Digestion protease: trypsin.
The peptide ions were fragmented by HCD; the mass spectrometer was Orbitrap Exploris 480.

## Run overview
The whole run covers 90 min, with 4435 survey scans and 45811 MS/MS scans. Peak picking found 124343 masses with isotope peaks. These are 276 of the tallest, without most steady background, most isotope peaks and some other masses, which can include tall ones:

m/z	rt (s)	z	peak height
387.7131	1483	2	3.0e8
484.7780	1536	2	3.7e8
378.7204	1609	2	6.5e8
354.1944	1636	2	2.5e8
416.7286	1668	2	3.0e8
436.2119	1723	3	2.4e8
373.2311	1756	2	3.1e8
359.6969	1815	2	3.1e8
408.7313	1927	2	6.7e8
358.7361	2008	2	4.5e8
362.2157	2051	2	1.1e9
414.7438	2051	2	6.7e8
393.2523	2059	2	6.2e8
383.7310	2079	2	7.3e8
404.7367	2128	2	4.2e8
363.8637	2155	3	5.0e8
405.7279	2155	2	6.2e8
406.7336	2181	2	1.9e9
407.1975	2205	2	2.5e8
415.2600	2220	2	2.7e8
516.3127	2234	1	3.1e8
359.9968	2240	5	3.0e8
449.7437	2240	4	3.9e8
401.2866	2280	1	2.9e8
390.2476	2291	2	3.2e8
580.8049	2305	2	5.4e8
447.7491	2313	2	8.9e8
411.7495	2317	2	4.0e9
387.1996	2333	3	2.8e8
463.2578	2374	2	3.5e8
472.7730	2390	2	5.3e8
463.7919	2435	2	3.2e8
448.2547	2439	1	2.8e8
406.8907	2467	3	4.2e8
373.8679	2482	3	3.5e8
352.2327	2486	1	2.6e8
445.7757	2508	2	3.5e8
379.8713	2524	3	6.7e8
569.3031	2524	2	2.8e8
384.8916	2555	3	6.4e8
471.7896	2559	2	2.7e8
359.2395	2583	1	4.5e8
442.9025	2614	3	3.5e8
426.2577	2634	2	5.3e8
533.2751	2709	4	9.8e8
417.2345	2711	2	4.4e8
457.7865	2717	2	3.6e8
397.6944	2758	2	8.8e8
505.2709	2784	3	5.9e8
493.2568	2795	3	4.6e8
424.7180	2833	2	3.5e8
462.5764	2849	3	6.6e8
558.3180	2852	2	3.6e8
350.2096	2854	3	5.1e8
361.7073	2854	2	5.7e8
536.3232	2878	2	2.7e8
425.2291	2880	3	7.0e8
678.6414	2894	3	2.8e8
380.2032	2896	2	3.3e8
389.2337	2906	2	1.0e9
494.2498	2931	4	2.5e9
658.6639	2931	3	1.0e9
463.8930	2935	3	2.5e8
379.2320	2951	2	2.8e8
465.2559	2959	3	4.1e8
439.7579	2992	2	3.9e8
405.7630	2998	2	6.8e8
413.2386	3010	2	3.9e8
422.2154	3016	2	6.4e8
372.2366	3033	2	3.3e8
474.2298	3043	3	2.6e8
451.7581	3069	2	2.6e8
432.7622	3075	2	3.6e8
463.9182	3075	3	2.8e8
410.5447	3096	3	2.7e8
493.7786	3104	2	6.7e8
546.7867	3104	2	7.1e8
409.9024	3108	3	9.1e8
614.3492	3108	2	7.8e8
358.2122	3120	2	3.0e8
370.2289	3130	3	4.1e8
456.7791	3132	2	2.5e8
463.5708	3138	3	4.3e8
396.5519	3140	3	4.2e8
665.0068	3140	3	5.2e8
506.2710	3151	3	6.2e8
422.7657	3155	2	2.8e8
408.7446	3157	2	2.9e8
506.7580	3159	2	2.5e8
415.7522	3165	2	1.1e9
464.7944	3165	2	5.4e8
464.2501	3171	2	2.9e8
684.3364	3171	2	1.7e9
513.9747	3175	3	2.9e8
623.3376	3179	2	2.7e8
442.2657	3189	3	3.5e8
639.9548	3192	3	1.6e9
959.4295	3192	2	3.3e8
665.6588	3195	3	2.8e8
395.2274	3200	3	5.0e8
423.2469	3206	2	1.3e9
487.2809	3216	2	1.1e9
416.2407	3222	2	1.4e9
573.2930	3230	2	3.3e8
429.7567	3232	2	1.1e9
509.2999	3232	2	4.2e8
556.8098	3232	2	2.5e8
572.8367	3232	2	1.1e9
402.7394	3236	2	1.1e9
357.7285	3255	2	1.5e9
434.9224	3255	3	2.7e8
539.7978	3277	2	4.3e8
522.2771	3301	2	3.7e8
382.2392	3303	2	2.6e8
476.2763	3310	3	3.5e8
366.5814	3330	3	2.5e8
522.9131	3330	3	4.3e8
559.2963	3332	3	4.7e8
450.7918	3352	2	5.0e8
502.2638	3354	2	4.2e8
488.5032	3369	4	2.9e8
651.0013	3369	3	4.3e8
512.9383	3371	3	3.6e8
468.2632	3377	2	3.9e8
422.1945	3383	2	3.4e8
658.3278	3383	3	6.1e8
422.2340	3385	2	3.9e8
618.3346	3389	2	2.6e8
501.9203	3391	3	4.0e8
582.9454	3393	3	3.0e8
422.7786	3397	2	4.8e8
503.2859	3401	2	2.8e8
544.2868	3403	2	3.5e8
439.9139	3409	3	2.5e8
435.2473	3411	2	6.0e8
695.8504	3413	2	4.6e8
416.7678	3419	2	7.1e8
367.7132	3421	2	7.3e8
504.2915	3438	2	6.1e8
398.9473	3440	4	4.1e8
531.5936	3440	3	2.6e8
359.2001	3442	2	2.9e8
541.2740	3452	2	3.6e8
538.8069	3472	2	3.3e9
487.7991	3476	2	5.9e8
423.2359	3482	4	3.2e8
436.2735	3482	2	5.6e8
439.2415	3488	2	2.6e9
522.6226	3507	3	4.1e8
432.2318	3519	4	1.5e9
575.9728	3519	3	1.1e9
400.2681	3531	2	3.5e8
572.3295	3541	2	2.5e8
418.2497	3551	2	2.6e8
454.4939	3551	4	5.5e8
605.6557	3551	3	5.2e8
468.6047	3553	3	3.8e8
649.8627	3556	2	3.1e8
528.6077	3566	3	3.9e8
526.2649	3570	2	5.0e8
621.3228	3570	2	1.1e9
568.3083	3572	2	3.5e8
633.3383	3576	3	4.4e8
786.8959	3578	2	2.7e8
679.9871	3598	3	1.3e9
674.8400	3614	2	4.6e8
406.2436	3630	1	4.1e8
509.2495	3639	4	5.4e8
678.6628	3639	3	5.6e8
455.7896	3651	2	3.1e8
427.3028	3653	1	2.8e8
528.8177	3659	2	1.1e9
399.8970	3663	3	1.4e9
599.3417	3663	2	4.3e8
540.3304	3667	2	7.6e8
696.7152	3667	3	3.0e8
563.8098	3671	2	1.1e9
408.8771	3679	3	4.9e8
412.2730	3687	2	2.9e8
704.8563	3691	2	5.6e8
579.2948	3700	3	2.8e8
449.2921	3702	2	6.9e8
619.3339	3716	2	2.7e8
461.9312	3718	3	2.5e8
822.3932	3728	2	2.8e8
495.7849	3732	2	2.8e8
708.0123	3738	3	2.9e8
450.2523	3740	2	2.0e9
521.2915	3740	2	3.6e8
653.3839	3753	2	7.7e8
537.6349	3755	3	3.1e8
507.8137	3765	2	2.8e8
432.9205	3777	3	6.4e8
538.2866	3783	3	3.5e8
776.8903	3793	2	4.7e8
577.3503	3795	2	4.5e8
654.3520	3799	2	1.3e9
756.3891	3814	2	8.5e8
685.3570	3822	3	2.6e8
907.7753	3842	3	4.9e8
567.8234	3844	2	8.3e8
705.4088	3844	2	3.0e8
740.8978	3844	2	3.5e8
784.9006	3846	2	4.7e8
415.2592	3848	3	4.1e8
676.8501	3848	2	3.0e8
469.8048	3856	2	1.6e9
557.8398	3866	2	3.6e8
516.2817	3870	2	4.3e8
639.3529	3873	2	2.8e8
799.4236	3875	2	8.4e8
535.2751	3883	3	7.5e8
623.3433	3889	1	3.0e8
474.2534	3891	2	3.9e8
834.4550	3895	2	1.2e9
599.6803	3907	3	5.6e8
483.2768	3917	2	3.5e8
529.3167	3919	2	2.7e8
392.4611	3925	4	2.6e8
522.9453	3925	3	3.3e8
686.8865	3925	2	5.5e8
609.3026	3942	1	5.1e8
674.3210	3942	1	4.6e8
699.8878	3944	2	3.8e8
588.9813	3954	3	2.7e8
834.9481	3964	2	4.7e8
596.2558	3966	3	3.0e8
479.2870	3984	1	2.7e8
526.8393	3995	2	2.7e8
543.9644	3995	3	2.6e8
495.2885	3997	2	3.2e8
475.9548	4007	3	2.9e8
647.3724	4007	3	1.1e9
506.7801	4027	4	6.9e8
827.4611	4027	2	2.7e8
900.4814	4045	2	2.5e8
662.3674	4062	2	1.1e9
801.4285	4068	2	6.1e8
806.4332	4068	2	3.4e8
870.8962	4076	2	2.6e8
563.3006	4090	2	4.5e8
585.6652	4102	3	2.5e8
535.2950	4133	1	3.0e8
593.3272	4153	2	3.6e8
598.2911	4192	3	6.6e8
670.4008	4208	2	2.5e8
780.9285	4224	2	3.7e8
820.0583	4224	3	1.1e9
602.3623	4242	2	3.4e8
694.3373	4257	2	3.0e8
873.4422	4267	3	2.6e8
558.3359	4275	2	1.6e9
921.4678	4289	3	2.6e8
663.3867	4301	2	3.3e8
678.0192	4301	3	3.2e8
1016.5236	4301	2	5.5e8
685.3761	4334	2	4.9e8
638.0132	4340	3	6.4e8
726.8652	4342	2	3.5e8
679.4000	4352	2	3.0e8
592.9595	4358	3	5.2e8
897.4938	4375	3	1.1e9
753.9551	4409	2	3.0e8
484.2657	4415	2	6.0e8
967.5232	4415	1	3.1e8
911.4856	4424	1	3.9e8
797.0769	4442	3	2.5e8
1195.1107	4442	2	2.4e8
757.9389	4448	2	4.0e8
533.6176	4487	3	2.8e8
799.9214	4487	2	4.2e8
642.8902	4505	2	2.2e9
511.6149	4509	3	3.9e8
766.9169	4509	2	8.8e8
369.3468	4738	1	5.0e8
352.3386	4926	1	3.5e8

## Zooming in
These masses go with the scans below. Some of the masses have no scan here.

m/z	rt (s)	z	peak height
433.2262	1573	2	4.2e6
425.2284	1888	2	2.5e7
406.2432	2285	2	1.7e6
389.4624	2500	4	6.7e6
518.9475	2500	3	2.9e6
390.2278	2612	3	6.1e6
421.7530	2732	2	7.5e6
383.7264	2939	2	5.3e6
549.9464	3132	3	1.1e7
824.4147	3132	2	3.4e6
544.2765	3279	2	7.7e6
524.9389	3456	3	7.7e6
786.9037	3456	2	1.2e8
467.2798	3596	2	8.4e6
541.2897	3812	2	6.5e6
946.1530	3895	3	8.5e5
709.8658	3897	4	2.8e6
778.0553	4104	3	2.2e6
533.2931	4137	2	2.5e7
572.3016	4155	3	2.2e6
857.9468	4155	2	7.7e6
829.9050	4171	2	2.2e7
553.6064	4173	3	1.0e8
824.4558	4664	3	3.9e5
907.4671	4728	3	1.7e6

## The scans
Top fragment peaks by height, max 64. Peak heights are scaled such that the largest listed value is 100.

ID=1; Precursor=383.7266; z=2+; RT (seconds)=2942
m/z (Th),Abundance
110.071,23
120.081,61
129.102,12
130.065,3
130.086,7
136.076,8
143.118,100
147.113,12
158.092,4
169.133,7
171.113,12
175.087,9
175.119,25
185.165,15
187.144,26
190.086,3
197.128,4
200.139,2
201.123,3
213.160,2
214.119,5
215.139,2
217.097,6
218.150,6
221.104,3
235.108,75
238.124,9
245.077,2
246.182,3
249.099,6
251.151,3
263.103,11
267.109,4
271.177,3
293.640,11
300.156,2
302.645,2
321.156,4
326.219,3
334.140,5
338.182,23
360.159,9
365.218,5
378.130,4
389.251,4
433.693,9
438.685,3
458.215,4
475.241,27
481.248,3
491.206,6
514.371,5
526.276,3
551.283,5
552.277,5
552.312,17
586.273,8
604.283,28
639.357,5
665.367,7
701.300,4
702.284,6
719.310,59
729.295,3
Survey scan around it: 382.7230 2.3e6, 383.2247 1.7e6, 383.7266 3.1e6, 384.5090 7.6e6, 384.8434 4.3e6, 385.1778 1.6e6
Ranking: unassigned

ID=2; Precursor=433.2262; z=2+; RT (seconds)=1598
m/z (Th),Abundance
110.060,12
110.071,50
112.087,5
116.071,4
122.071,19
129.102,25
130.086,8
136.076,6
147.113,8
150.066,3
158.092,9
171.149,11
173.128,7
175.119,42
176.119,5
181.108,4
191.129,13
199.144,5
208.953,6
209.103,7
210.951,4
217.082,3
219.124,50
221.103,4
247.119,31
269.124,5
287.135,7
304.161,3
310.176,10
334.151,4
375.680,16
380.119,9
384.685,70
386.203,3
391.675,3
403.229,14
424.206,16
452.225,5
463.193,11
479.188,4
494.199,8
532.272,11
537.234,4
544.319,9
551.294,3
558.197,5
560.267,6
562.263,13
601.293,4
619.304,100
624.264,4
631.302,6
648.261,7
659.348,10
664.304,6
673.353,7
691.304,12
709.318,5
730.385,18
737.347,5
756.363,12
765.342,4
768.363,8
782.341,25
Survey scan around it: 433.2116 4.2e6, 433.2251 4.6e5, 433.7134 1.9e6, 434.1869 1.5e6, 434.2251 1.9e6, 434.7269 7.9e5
Ranking: {"KLSDM[+15.9949]GAK": "very likely, 90%"}
Fragment assignments:
129.102  y(1)-H2O
130.086  y(1)-NH3
147.113  y(1)
269.124  y(5)(2+)
287.135  b(5)-H2O(2+)
537.234  y(5)
560.267  y(6)-CH4SO
624.264  y(6)
673.353  y(7)-CH4SO
737.347  y(7)

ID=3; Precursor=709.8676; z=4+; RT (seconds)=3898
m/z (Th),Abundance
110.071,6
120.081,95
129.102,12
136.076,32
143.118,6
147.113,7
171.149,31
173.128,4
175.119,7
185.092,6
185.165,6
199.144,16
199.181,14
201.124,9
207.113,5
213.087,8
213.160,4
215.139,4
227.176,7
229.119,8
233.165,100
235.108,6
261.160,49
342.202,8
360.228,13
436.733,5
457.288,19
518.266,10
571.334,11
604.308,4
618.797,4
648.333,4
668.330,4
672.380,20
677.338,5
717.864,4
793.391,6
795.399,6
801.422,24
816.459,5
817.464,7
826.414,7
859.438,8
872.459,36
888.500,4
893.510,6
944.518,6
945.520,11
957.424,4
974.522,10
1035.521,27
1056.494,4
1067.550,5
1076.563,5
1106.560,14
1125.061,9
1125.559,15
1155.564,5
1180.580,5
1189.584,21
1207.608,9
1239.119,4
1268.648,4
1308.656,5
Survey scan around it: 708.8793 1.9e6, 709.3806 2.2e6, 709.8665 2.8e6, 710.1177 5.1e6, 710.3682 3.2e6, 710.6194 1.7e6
Ranking: {"FIVVEDADLRQELTTAYAETNPGRK": "near certain, 99%"}
Fragment assignments:
120.081  F immonium
129.102  y(1)-H2O
136.076  Y immonium
147.113  y(1)
171.149  int. VV-CO
185.165  int. IV-CO
199.144  int. VV
201.124  int. VE-CO
207.113  int. AY-CO
213.160  int. IV
215.139  int. LT
229.119  int. VE
233.165  a(2)
235.108  int. AY
261.160  b(2)
360.228  b(3)
436.733  y(8)(2+)
457.288  y(4)
518.266  y(9)(2+)
571.334  y(5)
604.308  y(11)(2+)
672.380  y(6)
793.391  y(21)(3+)
801.422  y(7)
826.414  y(22)(3+)
859.438  y(23)(3+)
872.459  y(8)
974.522  y(17)(2+)
1035.521  y(9)
1067.550  y(19)(2+)
1106.560  y(10)
1125.061  y(20)(2+)
1125.559  y(20)(2+) 13C
1180.580  y(21)-H2O(2+)
1189.584  y(21)(2+)
1207.608  y(11)
1239.119  b(22)(2+)
1308.656  y(12)

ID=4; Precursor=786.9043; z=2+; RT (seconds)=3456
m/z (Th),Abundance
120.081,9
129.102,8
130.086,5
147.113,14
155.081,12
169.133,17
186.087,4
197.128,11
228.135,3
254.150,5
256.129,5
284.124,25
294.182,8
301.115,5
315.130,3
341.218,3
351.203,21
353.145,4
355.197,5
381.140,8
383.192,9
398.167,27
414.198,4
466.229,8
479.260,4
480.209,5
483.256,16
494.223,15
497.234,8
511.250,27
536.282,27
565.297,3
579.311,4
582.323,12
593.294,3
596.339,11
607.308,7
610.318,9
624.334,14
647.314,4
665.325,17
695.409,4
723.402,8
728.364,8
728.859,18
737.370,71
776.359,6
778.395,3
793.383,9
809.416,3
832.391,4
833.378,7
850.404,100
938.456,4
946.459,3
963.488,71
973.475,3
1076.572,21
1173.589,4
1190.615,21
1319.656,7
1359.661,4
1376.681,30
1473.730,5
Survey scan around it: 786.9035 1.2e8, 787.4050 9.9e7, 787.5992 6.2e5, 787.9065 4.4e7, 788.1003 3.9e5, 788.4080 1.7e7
Ranking: {"VPGENLLGQEGQGFK": "near certain, 99%"}
Fragment assignments:
120.081  F immonium
129.102  y(1)-H2O
130.086  y(1)-NH3
147.113  y(1)
155.081  int. PG
169.133  a(2)
186.087  int. GQ
197.128  b(2)
228.135  int. NL
254.150  b(3)
284.124  int. PGE
294.182  y(2)
301.115  int. GEN
315.130  int. GQE
341.218  int. NLL
351.203  y(3)
355.197  a(4)
383.192  b(4)
398.167  int. PGEN
414.198  int. GENL
479.260  y(4)
480.209  b(5)-NH3
497.234  b(5)
511.250  int. PGENL
536.282  y(5)
582.323  a(6)
593.294  b(6)-NH3
610.318  b(6)
624.334  int. PGENLL
647.314  y(6)-H2O
665.325  y(6)
695.409  a(7)
723.402  b(7)
728.364  y(14)-H2O(2+)
728.859  y(14)-NH3(2+)
737.370  y(14)(2+)
776.359  y(7)-NH3
778.395  parent-NH3(2+)
793.383  y(7)
832.391  y(8)-H2O
833.378  y(8)-NH3
850.404  y(8)
946.459  y(9)-NH3
963.488  y(9)
1076.572  y(10)
1173.589  y(11)-NH3
1190.615  y(11)
1319.656  y(12)
1359.661  y(13)-NH3
1376.681  y(13)
1473.730  y(14)

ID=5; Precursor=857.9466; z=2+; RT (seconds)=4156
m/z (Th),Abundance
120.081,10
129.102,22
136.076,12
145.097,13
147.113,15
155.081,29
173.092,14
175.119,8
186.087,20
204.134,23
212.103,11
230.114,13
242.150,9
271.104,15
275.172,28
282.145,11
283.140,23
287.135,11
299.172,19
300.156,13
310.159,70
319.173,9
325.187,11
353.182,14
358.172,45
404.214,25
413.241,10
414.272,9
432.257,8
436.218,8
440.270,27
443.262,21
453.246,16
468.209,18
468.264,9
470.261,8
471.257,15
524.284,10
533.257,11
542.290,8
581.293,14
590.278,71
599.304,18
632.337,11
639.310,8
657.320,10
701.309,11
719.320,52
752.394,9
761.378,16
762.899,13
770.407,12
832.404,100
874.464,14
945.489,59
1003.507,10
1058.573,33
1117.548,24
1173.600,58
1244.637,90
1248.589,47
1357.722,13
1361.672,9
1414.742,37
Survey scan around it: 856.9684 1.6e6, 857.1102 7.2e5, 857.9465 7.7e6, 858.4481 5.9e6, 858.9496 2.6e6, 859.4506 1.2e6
Ranking: {"ATQGLADLILEGEEAGK": "near certain, 99%"}
Fragment assignments:
129.102  y(1)-H2O
145.097  a(2)
147.113  y(1)
155.081  b(2)-H2O
173.092  b(2)
186.087  int. QG
204.134  y(2)
212.103  int. TQ-H2O
230.114  int. TQ
242.150  int. GLA
275.172  y(3)
283.140  b(3)-H2O
287.135  int. TQG
299.172  int. QGL
300.156  int. LAD
358.172  b(4)
404.214  y(4)
413.241  int. LADL
443.262  a(5)
453.246  b(5)-H2O
471.257  b(5)
524.284  b(6)-H2O
533.257  y(5)
542.290  b(6)
590.278  y(6)
639.310  b(7)-H2O
657.320  b(7)
701.309  y(7)-H2O
719.320  y(7)
752.394  b(8)-H2O
762.899  y(15)-H2O(2+)
770.407  b(8)
832.404  y(8)
945.489  y(9)
1058.573  y(10)
1173.600  y(11)
1244.637  y(12)
1357.722  y(13)
1414.742  y(14)

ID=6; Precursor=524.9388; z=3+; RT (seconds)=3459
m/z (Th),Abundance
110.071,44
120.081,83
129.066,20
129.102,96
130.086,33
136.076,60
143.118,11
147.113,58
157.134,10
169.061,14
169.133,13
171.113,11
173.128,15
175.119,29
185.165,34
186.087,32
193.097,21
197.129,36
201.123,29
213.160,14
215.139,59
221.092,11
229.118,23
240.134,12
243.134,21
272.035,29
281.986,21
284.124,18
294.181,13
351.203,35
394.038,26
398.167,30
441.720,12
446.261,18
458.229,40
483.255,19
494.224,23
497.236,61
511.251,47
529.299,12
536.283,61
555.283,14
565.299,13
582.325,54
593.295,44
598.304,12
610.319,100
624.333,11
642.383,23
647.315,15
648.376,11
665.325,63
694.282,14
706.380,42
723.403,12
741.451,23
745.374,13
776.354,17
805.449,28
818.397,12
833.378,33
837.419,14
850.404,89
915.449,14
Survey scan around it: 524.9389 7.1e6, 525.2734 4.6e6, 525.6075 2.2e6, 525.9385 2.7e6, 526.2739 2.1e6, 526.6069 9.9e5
The same neutral mass as scan 4, in a different charge state and at about the same time. Recurring here: scan 4's b(6), b(7), y(1), y(2), y(3), y(5), y(6) and y(8).
Ranking: {"VPGENLLGQEGQGFK": "near certain, 99%"}
Fragment assignments:
120.081  F immonium
129.102  y(1)-H2O
130.086  y(1)-NH3
143.118  int. LG-CO
147.113  y(1)
169.133  a(2)
171.113  int. LG
186.087  int. GQ
197.129  b(2)
240.134  y(4)(2+)
284.124  int. PGE
294.181  y(2)
351.203  y(3)
398.167  int. PGEN
497.236  b(5)
511.251  int. PGENL
536.283  y(5)
582.325  a(6)
593.295  b(6)-NH3
610.319  b(6)
624.333  int. PGENLL
647.315  y(6)-H2O
665.325  y(6)
706.380  b(7)-NH3
723.403  b(7)
776.354  y(7)-NH3
833.378  y(8)-NH3
850.404  y(8)

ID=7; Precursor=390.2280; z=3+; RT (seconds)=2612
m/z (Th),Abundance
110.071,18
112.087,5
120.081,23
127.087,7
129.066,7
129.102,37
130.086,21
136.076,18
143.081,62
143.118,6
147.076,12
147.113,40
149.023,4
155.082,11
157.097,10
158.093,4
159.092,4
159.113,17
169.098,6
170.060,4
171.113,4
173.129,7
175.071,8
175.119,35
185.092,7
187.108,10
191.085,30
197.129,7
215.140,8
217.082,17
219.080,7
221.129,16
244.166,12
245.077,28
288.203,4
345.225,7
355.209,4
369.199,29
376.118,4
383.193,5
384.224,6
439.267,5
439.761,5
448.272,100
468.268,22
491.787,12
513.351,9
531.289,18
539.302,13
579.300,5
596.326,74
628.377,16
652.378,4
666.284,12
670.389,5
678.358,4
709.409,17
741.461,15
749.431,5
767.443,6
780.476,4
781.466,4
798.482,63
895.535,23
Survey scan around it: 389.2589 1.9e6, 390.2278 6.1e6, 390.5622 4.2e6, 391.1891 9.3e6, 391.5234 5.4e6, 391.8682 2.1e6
Ranking: {"VSSPGLDRPLK": "near certain, 99%"}
Fragment assignments:
112.087  R-NH3 immonium
129.102  y(1)-H2O
130.086  y(1)-NH3
147.113  y(1)
159.113  a(2)
169.098  b(2)-H2O
187.108  b(2)
383.193  int. PGLD
384.224  parent-H2O(3+)
439.267  y(8)-H2O(2+)
439.761  y(8)-NH3(2+)
448.272  y(8)(2+)
491.787  y(9)(2+)
513.351  y(4)
628.377  y(5)
741.461  y(6)
780.476  y(7)-H2O
798.482  y(7)
895.535  y(8)

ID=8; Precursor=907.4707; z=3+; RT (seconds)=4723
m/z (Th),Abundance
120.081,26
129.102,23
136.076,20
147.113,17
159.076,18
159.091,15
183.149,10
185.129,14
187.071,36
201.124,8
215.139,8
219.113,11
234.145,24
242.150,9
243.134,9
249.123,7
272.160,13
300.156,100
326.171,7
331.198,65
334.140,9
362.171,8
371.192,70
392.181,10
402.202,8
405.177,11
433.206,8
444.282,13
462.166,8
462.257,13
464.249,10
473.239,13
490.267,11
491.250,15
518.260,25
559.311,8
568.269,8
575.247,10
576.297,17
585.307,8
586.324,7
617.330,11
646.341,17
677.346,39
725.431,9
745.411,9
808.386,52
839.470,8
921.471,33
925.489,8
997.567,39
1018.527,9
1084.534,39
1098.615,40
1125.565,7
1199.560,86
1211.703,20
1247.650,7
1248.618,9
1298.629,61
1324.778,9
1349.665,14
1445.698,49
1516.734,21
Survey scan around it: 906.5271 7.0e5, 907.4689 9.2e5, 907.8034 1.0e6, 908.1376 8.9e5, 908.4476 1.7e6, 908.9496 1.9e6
Ranking: {"SALQNAASIAAM[+15.9949]LLTTEC[+57.0215]LVSDIPSK": "near certain, 99%"}
Fragment assignments:
129.102  y(1)-H2O
147.113  y(1)
159.076  b(2)
234.145  y(2)
272.160  b(3)
326.171  int. DIP
331.198  y(3)
444.282  y(4)
559.311  y(5)
568.269  b(6)-NH3
585.307  b(6)
646.341  y(6)
745.411  y(7)
1018.527  y(9)
1248.618  y(11)
1349.665  y(12)
Probable co-eluting peptide: DALAFVDYLMTNDISK (2+, m/z 908.45): b(2) 187.071, b(3) 300.156, b(4) 371.192, y(4) 462.257, b(5) 518.260, y(5) 576.297, b(6) 617.330, y(6) 677.346, y(7) 808.386, y(8) 921.471, y(9) 1084.534, y(10) 1199.560, y(11) 1298.629, y(12) 1445.698, y(13) 1516.734

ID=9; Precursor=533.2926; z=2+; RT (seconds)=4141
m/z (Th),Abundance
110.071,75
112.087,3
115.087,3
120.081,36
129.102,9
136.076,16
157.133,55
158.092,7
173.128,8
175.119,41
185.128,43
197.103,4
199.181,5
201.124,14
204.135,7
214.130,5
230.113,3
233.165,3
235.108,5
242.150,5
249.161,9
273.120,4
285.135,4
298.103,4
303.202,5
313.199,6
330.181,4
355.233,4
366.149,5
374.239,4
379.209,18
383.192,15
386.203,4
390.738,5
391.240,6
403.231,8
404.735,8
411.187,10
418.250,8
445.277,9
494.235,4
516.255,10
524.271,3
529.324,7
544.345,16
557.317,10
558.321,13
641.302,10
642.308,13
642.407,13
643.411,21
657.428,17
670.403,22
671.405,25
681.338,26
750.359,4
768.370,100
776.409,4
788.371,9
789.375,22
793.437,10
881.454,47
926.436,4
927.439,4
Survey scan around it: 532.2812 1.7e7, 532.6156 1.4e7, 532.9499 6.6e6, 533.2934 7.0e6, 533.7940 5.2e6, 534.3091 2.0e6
Ranking: {"ALISFMLDR": "near certain, 99%"}
Fragment assignments:
112.087  R-NH3 immonium
120.081  F immonium
157.133  a(2)
158.092  y(1)-NH3
173.128  int. IS-CO
175.119  y(1)
185.128  b(2)
201.124  int. IS
235.108  int. SF
273.120  y(2)-NH3
366.149  int. SFM
386.203  y(3)-NH3
403.231  y(3)
516.255  y(4)-H2O
681.338  y(5)
750.359  y(6)-H2O
768.370  y(6)
881.454  y(7)

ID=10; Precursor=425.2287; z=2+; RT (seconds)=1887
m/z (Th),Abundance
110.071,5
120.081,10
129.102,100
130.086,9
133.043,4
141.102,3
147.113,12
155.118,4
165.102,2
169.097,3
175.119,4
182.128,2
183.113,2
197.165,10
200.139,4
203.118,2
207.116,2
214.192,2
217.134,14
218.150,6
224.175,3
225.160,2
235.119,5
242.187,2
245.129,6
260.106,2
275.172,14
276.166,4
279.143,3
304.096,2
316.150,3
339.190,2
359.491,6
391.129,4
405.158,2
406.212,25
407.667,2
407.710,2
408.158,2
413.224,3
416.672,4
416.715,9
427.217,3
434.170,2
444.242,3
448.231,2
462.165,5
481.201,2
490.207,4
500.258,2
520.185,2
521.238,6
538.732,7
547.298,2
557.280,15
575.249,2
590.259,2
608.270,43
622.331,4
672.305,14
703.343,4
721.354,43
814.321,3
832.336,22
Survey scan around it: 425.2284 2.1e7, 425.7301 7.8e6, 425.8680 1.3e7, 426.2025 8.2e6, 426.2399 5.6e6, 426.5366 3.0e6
Against scan 2, this peptide measures about 16.00 Da lighter. Shared peaks include scan 2's y(1). Moved by the same mass: scan 2's y(5) to 521.238, y(6) to 608.270, y(7) to 721.354.
Ranking: {"KLSDMGAK": "near certain, 99%"}
Fragment assignments:
129.102  y(1)-H2O
130.086  y(1)-NH3
147.113  y(1)
214.192  a(2)
218.150  y(2)
224.175  b(2)-H2O
225.160  b(2)-NH3
242.187  b(2)
260.106  int. MGA
275.172  y(3)
279.143  b(5)-H2O(2+)
304.096  int. DMG
316.150  int. LSD
391.129  int. SDMG
406.212  y(4)
416.715  parent-NH3(2+)
427.217  b(4)-NH3
444.242  b(4)
521.238  y(5)
557.280  b(5)-H2O
590.259  y(6)-H2O
608.270  y(6)
703.343  b(7)
721.354  y(7)
Probable co-eluting peptide: KAPFC[+57.0215]DGSHTR (3+, m/z 425.87): y(1) 175.119, b(2) 200.139, y(2) 276.166, y(3) 413.224, y(4) 500.258, y(6) 672.305, y(7) 832.336

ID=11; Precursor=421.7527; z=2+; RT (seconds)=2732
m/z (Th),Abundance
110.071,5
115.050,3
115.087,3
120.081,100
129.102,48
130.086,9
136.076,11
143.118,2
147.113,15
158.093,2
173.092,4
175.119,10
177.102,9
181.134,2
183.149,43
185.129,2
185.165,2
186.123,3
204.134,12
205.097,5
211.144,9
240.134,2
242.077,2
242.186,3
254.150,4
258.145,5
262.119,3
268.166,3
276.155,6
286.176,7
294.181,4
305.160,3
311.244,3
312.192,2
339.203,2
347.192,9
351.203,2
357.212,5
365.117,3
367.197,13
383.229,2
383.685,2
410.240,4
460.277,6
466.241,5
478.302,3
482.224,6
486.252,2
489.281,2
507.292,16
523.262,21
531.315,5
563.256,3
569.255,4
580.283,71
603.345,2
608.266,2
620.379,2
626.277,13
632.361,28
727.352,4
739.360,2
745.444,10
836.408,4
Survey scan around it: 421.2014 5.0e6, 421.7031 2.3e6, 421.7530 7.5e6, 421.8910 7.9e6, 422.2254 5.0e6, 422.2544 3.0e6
Ranking: {"PITALAEK": "near certain, 99%"}
Fragment assignments:
129.102  y(1)-H2O
130.086  y(1)-NH3
147.113  y(1)
183.149  a(2)
211.144  b(2)
258.145  y(2)-H2O
268.166  int. ITA-H2O
276.155  y(2)
286.176  int. ITA
294.181  b(3)-H2O
312.192  b(3)
347.192  y(3)
357.212  int. TALA
383.229  b(4)
460.277  y(4)
478.302  b(5)-H2O
531.315  y(5)
632.361  y(6)
745.444  y(7)

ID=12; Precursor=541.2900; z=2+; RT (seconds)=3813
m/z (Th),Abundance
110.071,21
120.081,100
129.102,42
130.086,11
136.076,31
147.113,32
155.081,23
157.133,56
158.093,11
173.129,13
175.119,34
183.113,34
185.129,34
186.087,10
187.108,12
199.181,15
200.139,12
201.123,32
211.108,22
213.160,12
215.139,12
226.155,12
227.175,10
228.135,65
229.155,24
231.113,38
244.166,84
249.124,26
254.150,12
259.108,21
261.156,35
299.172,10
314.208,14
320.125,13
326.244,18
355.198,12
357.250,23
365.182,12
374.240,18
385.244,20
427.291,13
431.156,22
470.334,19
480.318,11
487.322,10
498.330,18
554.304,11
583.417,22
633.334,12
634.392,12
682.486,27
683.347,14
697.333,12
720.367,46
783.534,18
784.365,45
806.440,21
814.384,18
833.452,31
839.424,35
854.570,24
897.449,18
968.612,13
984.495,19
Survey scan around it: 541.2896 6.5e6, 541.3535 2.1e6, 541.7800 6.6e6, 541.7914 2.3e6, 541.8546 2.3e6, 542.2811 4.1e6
Against scan 9, the neutral mass is about 15.99 Da heavier. Recurring here: scan 9's b(2) and y(1). Shifted by that mass: scan 9's y(5) to 697.333, y(6) to 784.365, y(7) to 897.449.
Ranking: {"ALISFM[+15.9949]LDR": "near certain, 98%"}
Fragment assignments:
120.081  F immonium
157.133  a(2)
158.093  y(1)-NH3
175.119  y(1)
185.129  b(2)
314.208  int. LIS
357.250  a(4)
385.244  b(4)
633.334  y(5)-CH4SO
697.333  y(5)
720.367  y(6)-CH4SO
784.365  y(6)
833.452  y(7)-CH4SO
897.449  y(7)

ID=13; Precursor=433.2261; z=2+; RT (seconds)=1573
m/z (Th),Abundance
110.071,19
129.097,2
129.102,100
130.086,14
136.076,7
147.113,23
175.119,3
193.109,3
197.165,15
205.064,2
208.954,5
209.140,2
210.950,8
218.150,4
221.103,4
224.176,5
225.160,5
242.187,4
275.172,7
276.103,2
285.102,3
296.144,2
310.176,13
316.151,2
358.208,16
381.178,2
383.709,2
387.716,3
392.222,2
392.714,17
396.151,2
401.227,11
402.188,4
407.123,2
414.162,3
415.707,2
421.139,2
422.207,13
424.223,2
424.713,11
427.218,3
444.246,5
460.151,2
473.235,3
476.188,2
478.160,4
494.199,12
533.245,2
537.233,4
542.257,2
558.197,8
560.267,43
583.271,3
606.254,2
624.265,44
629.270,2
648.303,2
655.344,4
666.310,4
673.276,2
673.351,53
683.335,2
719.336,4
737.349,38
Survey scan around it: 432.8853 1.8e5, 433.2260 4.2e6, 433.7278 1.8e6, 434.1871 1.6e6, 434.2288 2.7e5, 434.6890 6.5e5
The same precursor as scan 2 and at about the same time. The peaks in common include scan 2's y(1), y(5), y(6) and y(7).
Ranking: {"KLSDM[+15.9949]GAK": "near certain, 99%"}
Fragment assignments:
129.102  y(1)-H2O
130.086  y(1)-NH3
147.113  y(1)
218.150  y(2)
224.176  b(2)-H2O
225.160  b(2)-NH3
242.187  b(2)
275.172  y(3)
276.103  int. M[+15.9949]GA
296.144  b(5)(2+)
316.151  int. LSD
358.208  y(4)-CH4SO
401.227  parent-CH4SO(2+)
407.123  int. SDM[+15.9949]G
422.207  y(4)
424.223  parent-H2O(2+)
424.713  parent-NH3(2+)
427.218  b(4)-NH3
444.246  b(4)
473.235  y(5)-CH4SO
537.233  y(5)
560.267  y(6)-CH4SO
606.254  y(6)-H2O
624.265  y(6)
648.303  b(6)
655.344  b(7)-CH4SO
673.351  y(7)-CH4SO
719.336  b(7)
737.349  y(7)

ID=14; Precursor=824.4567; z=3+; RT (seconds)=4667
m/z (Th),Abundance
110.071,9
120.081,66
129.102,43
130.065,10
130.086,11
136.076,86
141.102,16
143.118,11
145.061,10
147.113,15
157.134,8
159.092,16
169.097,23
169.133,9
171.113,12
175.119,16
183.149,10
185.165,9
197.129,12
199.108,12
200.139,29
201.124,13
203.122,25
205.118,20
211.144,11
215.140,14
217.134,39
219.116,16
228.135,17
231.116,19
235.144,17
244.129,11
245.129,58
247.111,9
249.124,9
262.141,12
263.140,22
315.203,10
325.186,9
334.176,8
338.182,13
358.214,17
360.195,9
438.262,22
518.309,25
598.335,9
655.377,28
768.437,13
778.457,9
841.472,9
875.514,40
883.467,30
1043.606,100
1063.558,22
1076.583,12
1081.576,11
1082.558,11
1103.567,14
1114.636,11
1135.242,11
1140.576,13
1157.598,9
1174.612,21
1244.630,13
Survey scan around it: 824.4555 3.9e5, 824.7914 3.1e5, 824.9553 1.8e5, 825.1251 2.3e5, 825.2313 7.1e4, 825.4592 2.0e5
Ranking: {"SHLFLGIDPTYLAPAPFIPVFR": "near certain, 99%"}
Fragment assignments:
110.071  H immonium
120.081  F immonium
136.076  Y immonium
175.119  y(1)
338.182  b(3)
358.214  int. PFI
438.262  y(7)(2+)
518.309  y(4)
598.335  b(5)
768.437  b(7)
778.457  y(6)
875.514  y(7)
883.467  b(8)
1043.606  y(9)
1063.558  b(10)-H2O
1081.576  b(10)
1114.636  y(10)
1244.630  b(11)

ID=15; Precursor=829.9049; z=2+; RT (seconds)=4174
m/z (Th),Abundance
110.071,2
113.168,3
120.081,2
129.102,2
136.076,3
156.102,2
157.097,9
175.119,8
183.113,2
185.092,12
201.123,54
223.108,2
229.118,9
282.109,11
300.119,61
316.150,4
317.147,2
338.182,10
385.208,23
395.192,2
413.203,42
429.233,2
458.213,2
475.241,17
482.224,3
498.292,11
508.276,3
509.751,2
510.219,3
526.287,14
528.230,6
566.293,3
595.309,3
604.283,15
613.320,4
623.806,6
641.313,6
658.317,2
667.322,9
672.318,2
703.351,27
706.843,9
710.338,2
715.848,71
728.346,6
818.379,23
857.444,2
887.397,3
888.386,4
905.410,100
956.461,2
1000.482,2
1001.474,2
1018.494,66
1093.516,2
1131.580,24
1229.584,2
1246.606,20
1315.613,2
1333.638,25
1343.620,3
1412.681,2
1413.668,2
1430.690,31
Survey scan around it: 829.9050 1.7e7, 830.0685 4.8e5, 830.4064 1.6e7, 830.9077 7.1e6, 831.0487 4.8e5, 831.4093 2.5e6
Ranking: {"DIPSDLLSDVEHYR": "near certain, 99%"}
Fragment assignments:
110.071  H immonium
136.076  Y immonium
157.097  int. PS-CO
175.119  y(1)
185.092  int. PS
201.123  a(2)
229.118  b(2)
282.109  int. PSD-H2O
300.119  int. PSD
316.150  int. SDL
338.182  y(2)
385.208  a(4)
395.192  b(4)-H2O
413.203  b(4)
429.233  int. SDLL
458.213  y(3)-NH3
475.241  y(3)
509.751  y(8)(2+)
510.219  b(5)-H2O
526.287  int. PSDLL
528.230  b(5)
566.293  y(9)(2+)
604.283  y(4)
613.320  a(6)
623.806  y(10)(2+)
641.313  b(6)
658.317  y(11)-H2O(2+)
667.322  y(11)(2+)
703.351  y(5)
706.843  y(12)-H2O(2+)
715.848  y(12)(2+)
818.379  y(6)
887.397  y(7)-H2O
888.386  y(7)-NH3
905.410  y(7)
956.461  b(9)
1000.482  y(8)-H2O
1001.474  y(8)-NH3
1018.494  y(8)
1131.580  y(9)
1229.584  y(10)-NH3
1246.606  y(10)
1333.638  y(11)
1412.681  y(12)-H2O
1413.668  y(12)-NH3
1430.690  y(12)

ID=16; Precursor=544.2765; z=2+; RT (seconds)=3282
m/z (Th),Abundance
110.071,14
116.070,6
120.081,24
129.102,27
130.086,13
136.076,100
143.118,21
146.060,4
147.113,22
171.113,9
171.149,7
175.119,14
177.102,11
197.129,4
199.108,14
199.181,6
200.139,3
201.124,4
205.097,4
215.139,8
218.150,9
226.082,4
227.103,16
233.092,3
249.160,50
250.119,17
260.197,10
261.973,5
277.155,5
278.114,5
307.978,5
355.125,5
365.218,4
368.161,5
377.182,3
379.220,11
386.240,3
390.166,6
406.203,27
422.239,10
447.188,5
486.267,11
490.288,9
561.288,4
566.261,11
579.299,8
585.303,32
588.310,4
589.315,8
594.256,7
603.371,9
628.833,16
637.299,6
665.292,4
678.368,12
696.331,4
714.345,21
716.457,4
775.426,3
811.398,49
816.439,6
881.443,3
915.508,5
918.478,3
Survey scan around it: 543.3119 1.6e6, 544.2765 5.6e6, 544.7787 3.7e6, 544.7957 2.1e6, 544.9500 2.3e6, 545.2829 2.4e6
Ranking: {"LYPEYGFAK": "near certain, 99%"}
Fragment assignments:
120.081  F immonium
129.102  y(1)-H2O
130.086  y(1)-NH3
136.076  Y immonium
147.113  y(1)
177.102  int. GF-CO
199.108  int. PE-CO
200.139  y(2)-H2O
201.124  y(2)-NH3
205.097  int. GF
218.150  y(2)
227.103  int. PE
249.160  a(2)
277.155  b(2)
365.218  y(3)
368.161  int. YGF
390.166  int. YPE
406.203  y(7)(2+)
422.239  y(4)
447.188  int. PEYG
585.303  y(5)
594.256  int. PEYGF
665.292  int. PEYGFA
696.331  y(6)-H2O
714.345  y(6)
811.398  y(7)

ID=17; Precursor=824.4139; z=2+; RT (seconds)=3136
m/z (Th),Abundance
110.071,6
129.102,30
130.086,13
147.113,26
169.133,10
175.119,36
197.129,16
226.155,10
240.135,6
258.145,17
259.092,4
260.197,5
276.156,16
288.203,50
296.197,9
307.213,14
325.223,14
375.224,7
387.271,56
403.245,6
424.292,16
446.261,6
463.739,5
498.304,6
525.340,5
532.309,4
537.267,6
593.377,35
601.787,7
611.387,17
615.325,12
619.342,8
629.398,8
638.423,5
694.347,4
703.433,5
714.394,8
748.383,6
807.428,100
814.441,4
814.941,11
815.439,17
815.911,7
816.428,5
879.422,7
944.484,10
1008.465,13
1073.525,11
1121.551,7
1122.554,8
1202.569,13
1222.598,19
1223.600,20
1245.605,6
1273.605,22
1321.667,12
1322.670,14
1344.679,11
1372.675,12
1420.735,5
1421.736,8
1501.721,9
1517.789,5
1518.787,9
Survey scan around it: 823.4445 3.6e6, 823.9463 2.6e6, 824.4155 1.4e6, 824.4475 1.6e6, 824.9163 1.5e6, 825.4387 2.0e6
Ranking: {"RVFPDVTEEEAVEK": "near certain, 99%"}
Fragment assignments:
129.102  y(1)-H2O
130.086  y(1)-NH3
147.113  y(1)
258.145  y(2)-H2O
276.156  y(2)
375.224  y(3)
403.245  b(3)
446.261  y(4)
463.739  b(8)-H2O(2+)
537.267  b(9)(2+)
601.787  b(10)(2+)
615.325  b(5)
714.394  b(6)
815.439  b(7)
944.484  b(8)
1073.525  b(9)
1202.569  b(10)
1245.605  a(11)
1273.605  b(11)
1344.679  a(12)
1372.675  b(12)
1501.721  b(13)

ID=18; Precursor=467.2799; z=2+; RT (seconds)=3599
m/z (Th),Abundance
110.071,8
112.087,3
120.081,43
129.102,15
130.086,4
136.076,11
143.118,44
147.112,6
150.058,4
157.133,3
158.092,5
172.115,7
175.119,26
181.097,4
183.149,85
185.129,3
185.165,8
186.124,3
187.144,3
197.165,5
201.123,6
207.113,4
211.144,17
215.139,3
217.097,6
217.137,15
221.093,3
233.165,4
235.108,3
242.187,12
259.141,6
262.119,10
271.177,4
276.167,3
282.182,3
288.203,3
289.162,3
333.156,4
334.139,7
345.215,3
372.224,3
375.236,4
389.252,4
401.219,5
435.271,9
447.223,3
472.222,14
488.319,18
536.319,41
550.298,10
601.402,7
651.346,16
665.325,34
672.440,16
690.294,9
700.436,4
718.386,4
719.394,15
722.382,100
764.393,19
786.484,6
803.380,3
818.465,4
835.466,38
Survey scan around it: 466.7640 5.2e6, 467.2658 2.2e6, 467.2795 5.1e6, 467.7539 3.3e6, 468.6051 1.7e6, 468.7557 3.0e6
Ranking: {"FNAIISIR": "near certain, 99%"}
Fragment assignments:
112.087  R-NH3 immonium
120.081  F immonium
158.092  y(1)-NH3
175.119  y(1)
262.119  b(2)
271.177  y(2)-NH3
288.203  y(2)
333.156  b(3)
375.236  y(3)
488.319  y(4)
601.402  y(5)
672.440  y(6)
786.484  y(7)

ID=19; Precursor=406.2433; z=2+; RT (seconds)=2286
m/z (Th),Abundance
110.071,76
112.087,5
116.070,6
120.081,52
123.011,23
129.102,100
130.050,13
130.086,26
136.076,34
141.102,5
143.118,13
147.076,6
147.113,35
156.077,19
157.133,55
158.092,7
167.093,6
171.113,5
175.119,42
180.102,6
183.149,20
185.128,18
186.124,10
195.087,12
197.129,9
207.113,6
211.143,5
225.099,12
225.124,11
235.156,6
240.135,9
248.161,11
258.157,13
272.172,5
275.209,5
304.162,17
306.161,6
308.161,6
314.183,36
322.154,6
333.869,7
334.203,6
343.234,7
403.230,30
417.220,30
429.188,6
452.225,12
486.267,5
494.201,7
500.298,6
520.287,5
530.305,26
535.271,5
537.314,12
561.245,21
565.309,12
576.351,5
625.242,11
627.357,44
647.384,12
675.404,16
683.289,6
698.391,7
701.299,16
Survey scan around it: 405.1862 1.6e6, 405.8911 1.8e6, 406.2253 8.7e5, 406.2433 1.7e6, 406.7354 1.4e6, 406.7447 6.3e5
Ranking: {"IAPIQNR": "very likely, 95%"}
Fragment assignments:
112.087  R-NH3 immonium
157.133  a(2)
158.092  y(1)-NH3
175.119  y(1)
185.128  b(2)
314.183  y(5)(2+)
417.220  y(3)
530.305  y(4)
627.357  y(5)
698.391  y(6)

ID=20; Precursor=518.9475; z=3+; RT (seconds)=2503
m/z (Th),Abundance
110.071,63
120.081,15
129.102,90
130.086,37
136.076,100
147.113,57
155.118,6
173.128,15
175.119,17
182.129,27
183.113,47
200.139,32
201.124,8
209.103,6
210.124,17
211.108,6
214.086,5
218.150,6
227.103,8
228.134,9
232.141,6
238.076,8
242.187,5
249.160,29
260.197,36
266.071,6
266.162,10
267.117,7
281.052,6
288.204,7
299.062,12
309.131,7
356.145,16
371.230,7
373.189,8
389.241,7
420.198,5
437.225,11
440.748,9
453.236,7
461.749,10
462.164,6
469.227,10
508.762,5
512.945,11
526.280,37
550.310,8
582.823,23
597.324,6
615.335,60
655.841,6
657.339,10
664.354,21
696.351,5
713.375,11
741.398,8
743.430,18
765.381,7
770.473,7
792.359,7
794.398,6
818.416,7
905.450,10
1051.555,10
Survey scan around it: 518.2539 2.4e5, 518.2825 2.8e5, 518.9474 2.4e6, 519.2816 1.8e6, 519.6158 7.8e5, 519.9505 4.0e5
Ranking: {"QVYIGNHKPEELK": "near certain, 99%"}
Fragment assignments:
110.071  H immonium
129.102  y(1)-H2O
130.086  y(1)-NH3
136.076  Y immonium
147.113  y(1)
200.139  a(2)
210.124  b(2)-H2O
211.108  b(2)-NH3
227.103  int. PE
228.134  b(2)
242.187  y(2)-H2O
260.197  y(2)
266.162  int. HK
309.131  int. GNH
356.145  int. PEE
371.230  y(3)-H2O
373.189  b(3)-H2O
389.241  y(3)
437.225  int. GNHK
440.748  y(7)(2+)
461.749  b(8)-H2O(2+)
469.227  int. PEEL
512.945  parent-H2O(3+)
526.280  y(9)(2+)
582.823  y(10)(2+)
597.324  y(5)-H2O
615.335  y(5)
655.841  y(11)-NH3(2+)
657.339  b(6)-H2O
664.354  y(11)(2+)
696.351  b(12)-NH3(2+)
743.430  y(6)
794.398  b(7)-H2O
1051.555  y(9)

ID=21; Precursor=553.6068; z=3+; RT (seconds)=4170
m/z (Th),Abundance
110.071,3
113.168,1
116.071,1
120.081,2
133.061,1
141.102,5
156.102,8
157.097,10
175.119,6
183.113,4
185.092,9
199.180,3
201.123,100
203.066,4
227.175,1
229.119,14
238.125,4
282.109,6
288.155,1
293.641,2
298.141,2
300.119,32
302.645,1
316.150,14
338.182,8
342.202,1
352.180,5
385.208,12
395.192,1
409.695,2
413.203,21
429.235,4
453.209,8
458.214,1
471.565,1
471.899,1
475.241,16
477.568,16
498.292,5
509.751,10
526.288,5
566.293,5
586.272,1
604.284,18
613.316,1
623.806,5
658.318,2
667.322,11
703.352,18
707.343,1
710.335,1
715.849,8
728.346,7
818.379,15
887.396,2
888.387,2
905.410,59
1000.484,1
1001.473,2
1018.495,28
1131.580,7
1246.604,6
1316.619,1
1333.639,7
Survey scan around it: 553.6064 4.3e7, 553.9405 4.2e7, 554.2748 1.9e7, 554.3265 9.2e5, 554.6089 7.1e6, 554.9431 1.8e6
The same neutral mass as scan 15, in a different charge state and at about the same time. Recurring here: that scan's y(8)(2+), y(9), y(9)(2+), y(10), y(10)(2+), y(11), y(11)(2+) and y(12)(2+).
Ranking: {"DIPSDLLSDVEHYR": "near certain, 99%"}
Fragment assignments:
110.071  H immonium
157.097  int. PS-CO
175.119  y(1)
185.092  int. PS
199.180  int. LL-CO
201.123  a(2)
203.066  int. SD
227.175  int. LL
229.119  b(2)
238.125  y(3)(2+)
282.109  int. PSD-H2O
293.641  y(4)-H2O(2+)
298.141  int. SDL-H2O
300.119  int. PSD
302.645  y(4)(2+)
316.150  int. SDL
338.182  y(2)
342.202  int. DLL
352.180  y(5)(2+)
385.208  a(4)
395.192  b(4)-H2O
409.695  y(6)(2+)
413.203  b(4)
429.235  int. SDLL
453.209  y(7)(2+)
458.214  y(3)-NH3
475.241  y(3)
477.568  y(12)(3+)
509.751  y(8)(2+)
526.288  int. PSDLL
566.293  y(9)(2+)
586.272  y(4)-H2O
604.284  y(4)
613.316  int. PSDLLS
623.806  y(10)(2+)
658.318  y(11)-H2O(2+)
667.322  y(11)(2+)
703.352  y(5)
715.849  y(12)(2+)
818.379  y(6)
887.396  y(7)-H2O
888.387  y(7)-NH3
905.410  y(7)
1000.484  y(8)-H2O
1001.473  y(8)-NH3
1018.495  y(8)
1131.580  y(9)
1246.604  y(10)
1316.619  y(11)-NH3
1333.639  y(11)

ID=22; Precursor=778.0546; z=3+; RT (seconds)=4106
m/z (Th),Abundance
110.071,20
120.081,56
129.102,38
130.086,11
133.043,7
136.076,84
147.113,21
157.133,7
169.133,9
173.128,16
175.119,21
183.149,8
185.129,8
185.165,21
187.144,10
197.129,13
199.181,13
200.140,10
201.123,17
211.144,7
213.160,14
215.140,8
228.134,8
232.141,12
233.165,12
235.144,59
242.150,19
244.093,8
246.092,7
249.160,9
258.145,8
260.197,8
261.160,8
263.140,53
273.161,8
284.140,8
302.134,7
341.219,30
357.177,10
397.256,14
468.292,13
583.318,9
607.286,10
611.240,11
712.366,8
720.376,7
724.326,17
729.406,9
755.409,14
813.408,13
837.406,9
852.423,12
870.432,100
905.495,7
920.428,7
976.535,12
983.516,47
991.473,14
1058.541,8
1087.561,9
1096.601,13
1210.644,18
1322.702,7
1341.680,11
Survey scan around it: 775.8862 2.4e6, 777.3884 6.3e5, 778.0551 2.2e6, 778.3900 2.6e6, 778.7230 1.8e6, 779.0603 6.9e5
Ranking: {"VYLQDATEAMNLLGTEDAHLK": "near certain, 99%"}
Fragment assignments:
110.071  H immonium
129.102  y(1)-H2O
130.086  y(1)-NH3
136.076  Y immonium
147.113  y(1)
200.140  int. NL-CO
228.134  int. NL
235.144  a(2)
242.150  int. LQ
244.093  int. QD
246.092  int. MN
260.197  y(2)
263.140  b(2)
302.134  int. ATE
341.219  int. NLL
357.177  int. LQD
397.256  y(3)
468.292  y(4)
583.318  y(5)
712.366  y(6)
813.408  y(7)
852.423  y(8)-H2O
870.432  y(8)
920.428  b(8)
983.516  y(9)
991.473  b(9)
1096.601  y(10)
1210.644  y(11)
1341.680  y(12)

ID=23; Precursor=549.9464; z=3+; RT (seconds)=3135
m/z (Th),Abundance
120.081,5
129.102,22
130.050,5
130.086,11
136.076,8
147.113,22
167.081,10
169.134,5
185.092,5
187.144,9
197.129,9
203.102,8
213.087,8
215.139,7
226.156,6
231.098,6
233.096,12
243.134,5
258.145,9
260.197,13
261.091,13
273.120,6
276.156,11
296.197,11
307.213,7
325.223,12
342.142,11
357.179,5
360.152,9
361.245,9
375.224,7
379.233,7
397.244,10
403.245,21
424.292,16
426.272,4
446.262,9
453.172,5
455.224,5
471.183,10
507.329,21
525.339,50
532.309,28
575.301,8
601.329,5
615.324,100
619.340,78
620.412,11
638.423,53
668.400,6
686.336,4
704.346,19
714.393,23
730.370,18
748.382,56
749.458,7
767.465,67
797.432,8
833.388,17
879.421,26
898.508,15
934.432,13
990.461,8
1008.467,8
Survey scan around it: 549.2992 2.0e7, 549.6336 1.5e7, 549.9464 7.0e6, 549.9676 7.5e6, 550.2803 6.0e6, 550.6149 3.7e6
Same neutral mass as scan 17, in a different charge state and at about the same time. Shared peaks include that scan's b(3), b(5), b(6), y(1), y(2), y(3) and y(4).
Ranking: {"RVFPDVTEEEAVEK": "near certain, 99%"}
Fragment assignments:
120.081  b(2)-NH3(2+)
129.102  y(1)-H2O
130.086  y(1)-NH3
147.113  y(1)
258.145  y(2)-H2O
276.156  y(2)
360.152  int. FPD
375.224  y(3)
403.245  b(3)
446.262  y(4)
575.301  y(5)
615.324  b(5)
686.336  y(6)-H2O
704.346  y(6)
714.393  b(6)
797.432  b(7)-H2O
833.388  y(7)
934.432  y(8)

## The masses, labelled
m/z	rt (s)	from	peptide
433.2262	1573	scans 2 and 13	KLSDM[+15.9949]GAK
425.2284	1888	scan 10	KLSDMGAK
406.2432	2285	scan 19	IAPIQNR
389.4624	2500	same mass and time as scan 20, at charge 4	QVYIGNHKPEELK
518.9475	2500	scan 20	QVYIGNHKPEELK
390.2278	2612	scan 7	VSSPGLDRPLK
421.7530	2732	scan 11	PITALAEK
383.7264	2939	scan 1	unknown
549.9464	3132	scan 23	RVFPDVTEEEAVEK
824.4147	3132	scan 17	RVFPDVTEEEAVEK
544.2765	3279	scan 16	LYPEYGFAK
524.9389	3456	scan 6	VPGENLLGQEGQGFK
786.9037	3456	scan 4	VPGENLLGQEGQGFK
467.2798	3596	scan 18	FNAIISIR
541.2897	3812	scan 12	ALISFM[+15.9949]LDR
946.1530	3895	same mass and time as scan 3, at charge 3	FIVVEDADLRQELTTAYAETNPGRK
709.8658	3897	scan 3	FIVVEDADLRQELTTAYAETNPGRK
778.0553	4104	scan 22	VYLQDATEAMNLLGTEDAHLK
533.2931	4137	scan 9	ALISFMLDR
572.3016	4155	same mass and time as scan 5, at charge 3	ATQGLADLILEGEEAGK
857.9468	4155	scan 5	ATQGLADLILEGEEAGK
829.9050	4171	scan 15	DIPSDLLSDVEHYR
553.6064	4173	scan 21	DIPSDLLSDVEHYR
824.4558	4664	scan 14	SHLFLGIDPTYLAPAPFIPVFR
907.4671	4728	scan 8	SALQNAASIAAM[+15.9949]LLTTEC[+57.0215]LVSDIPSK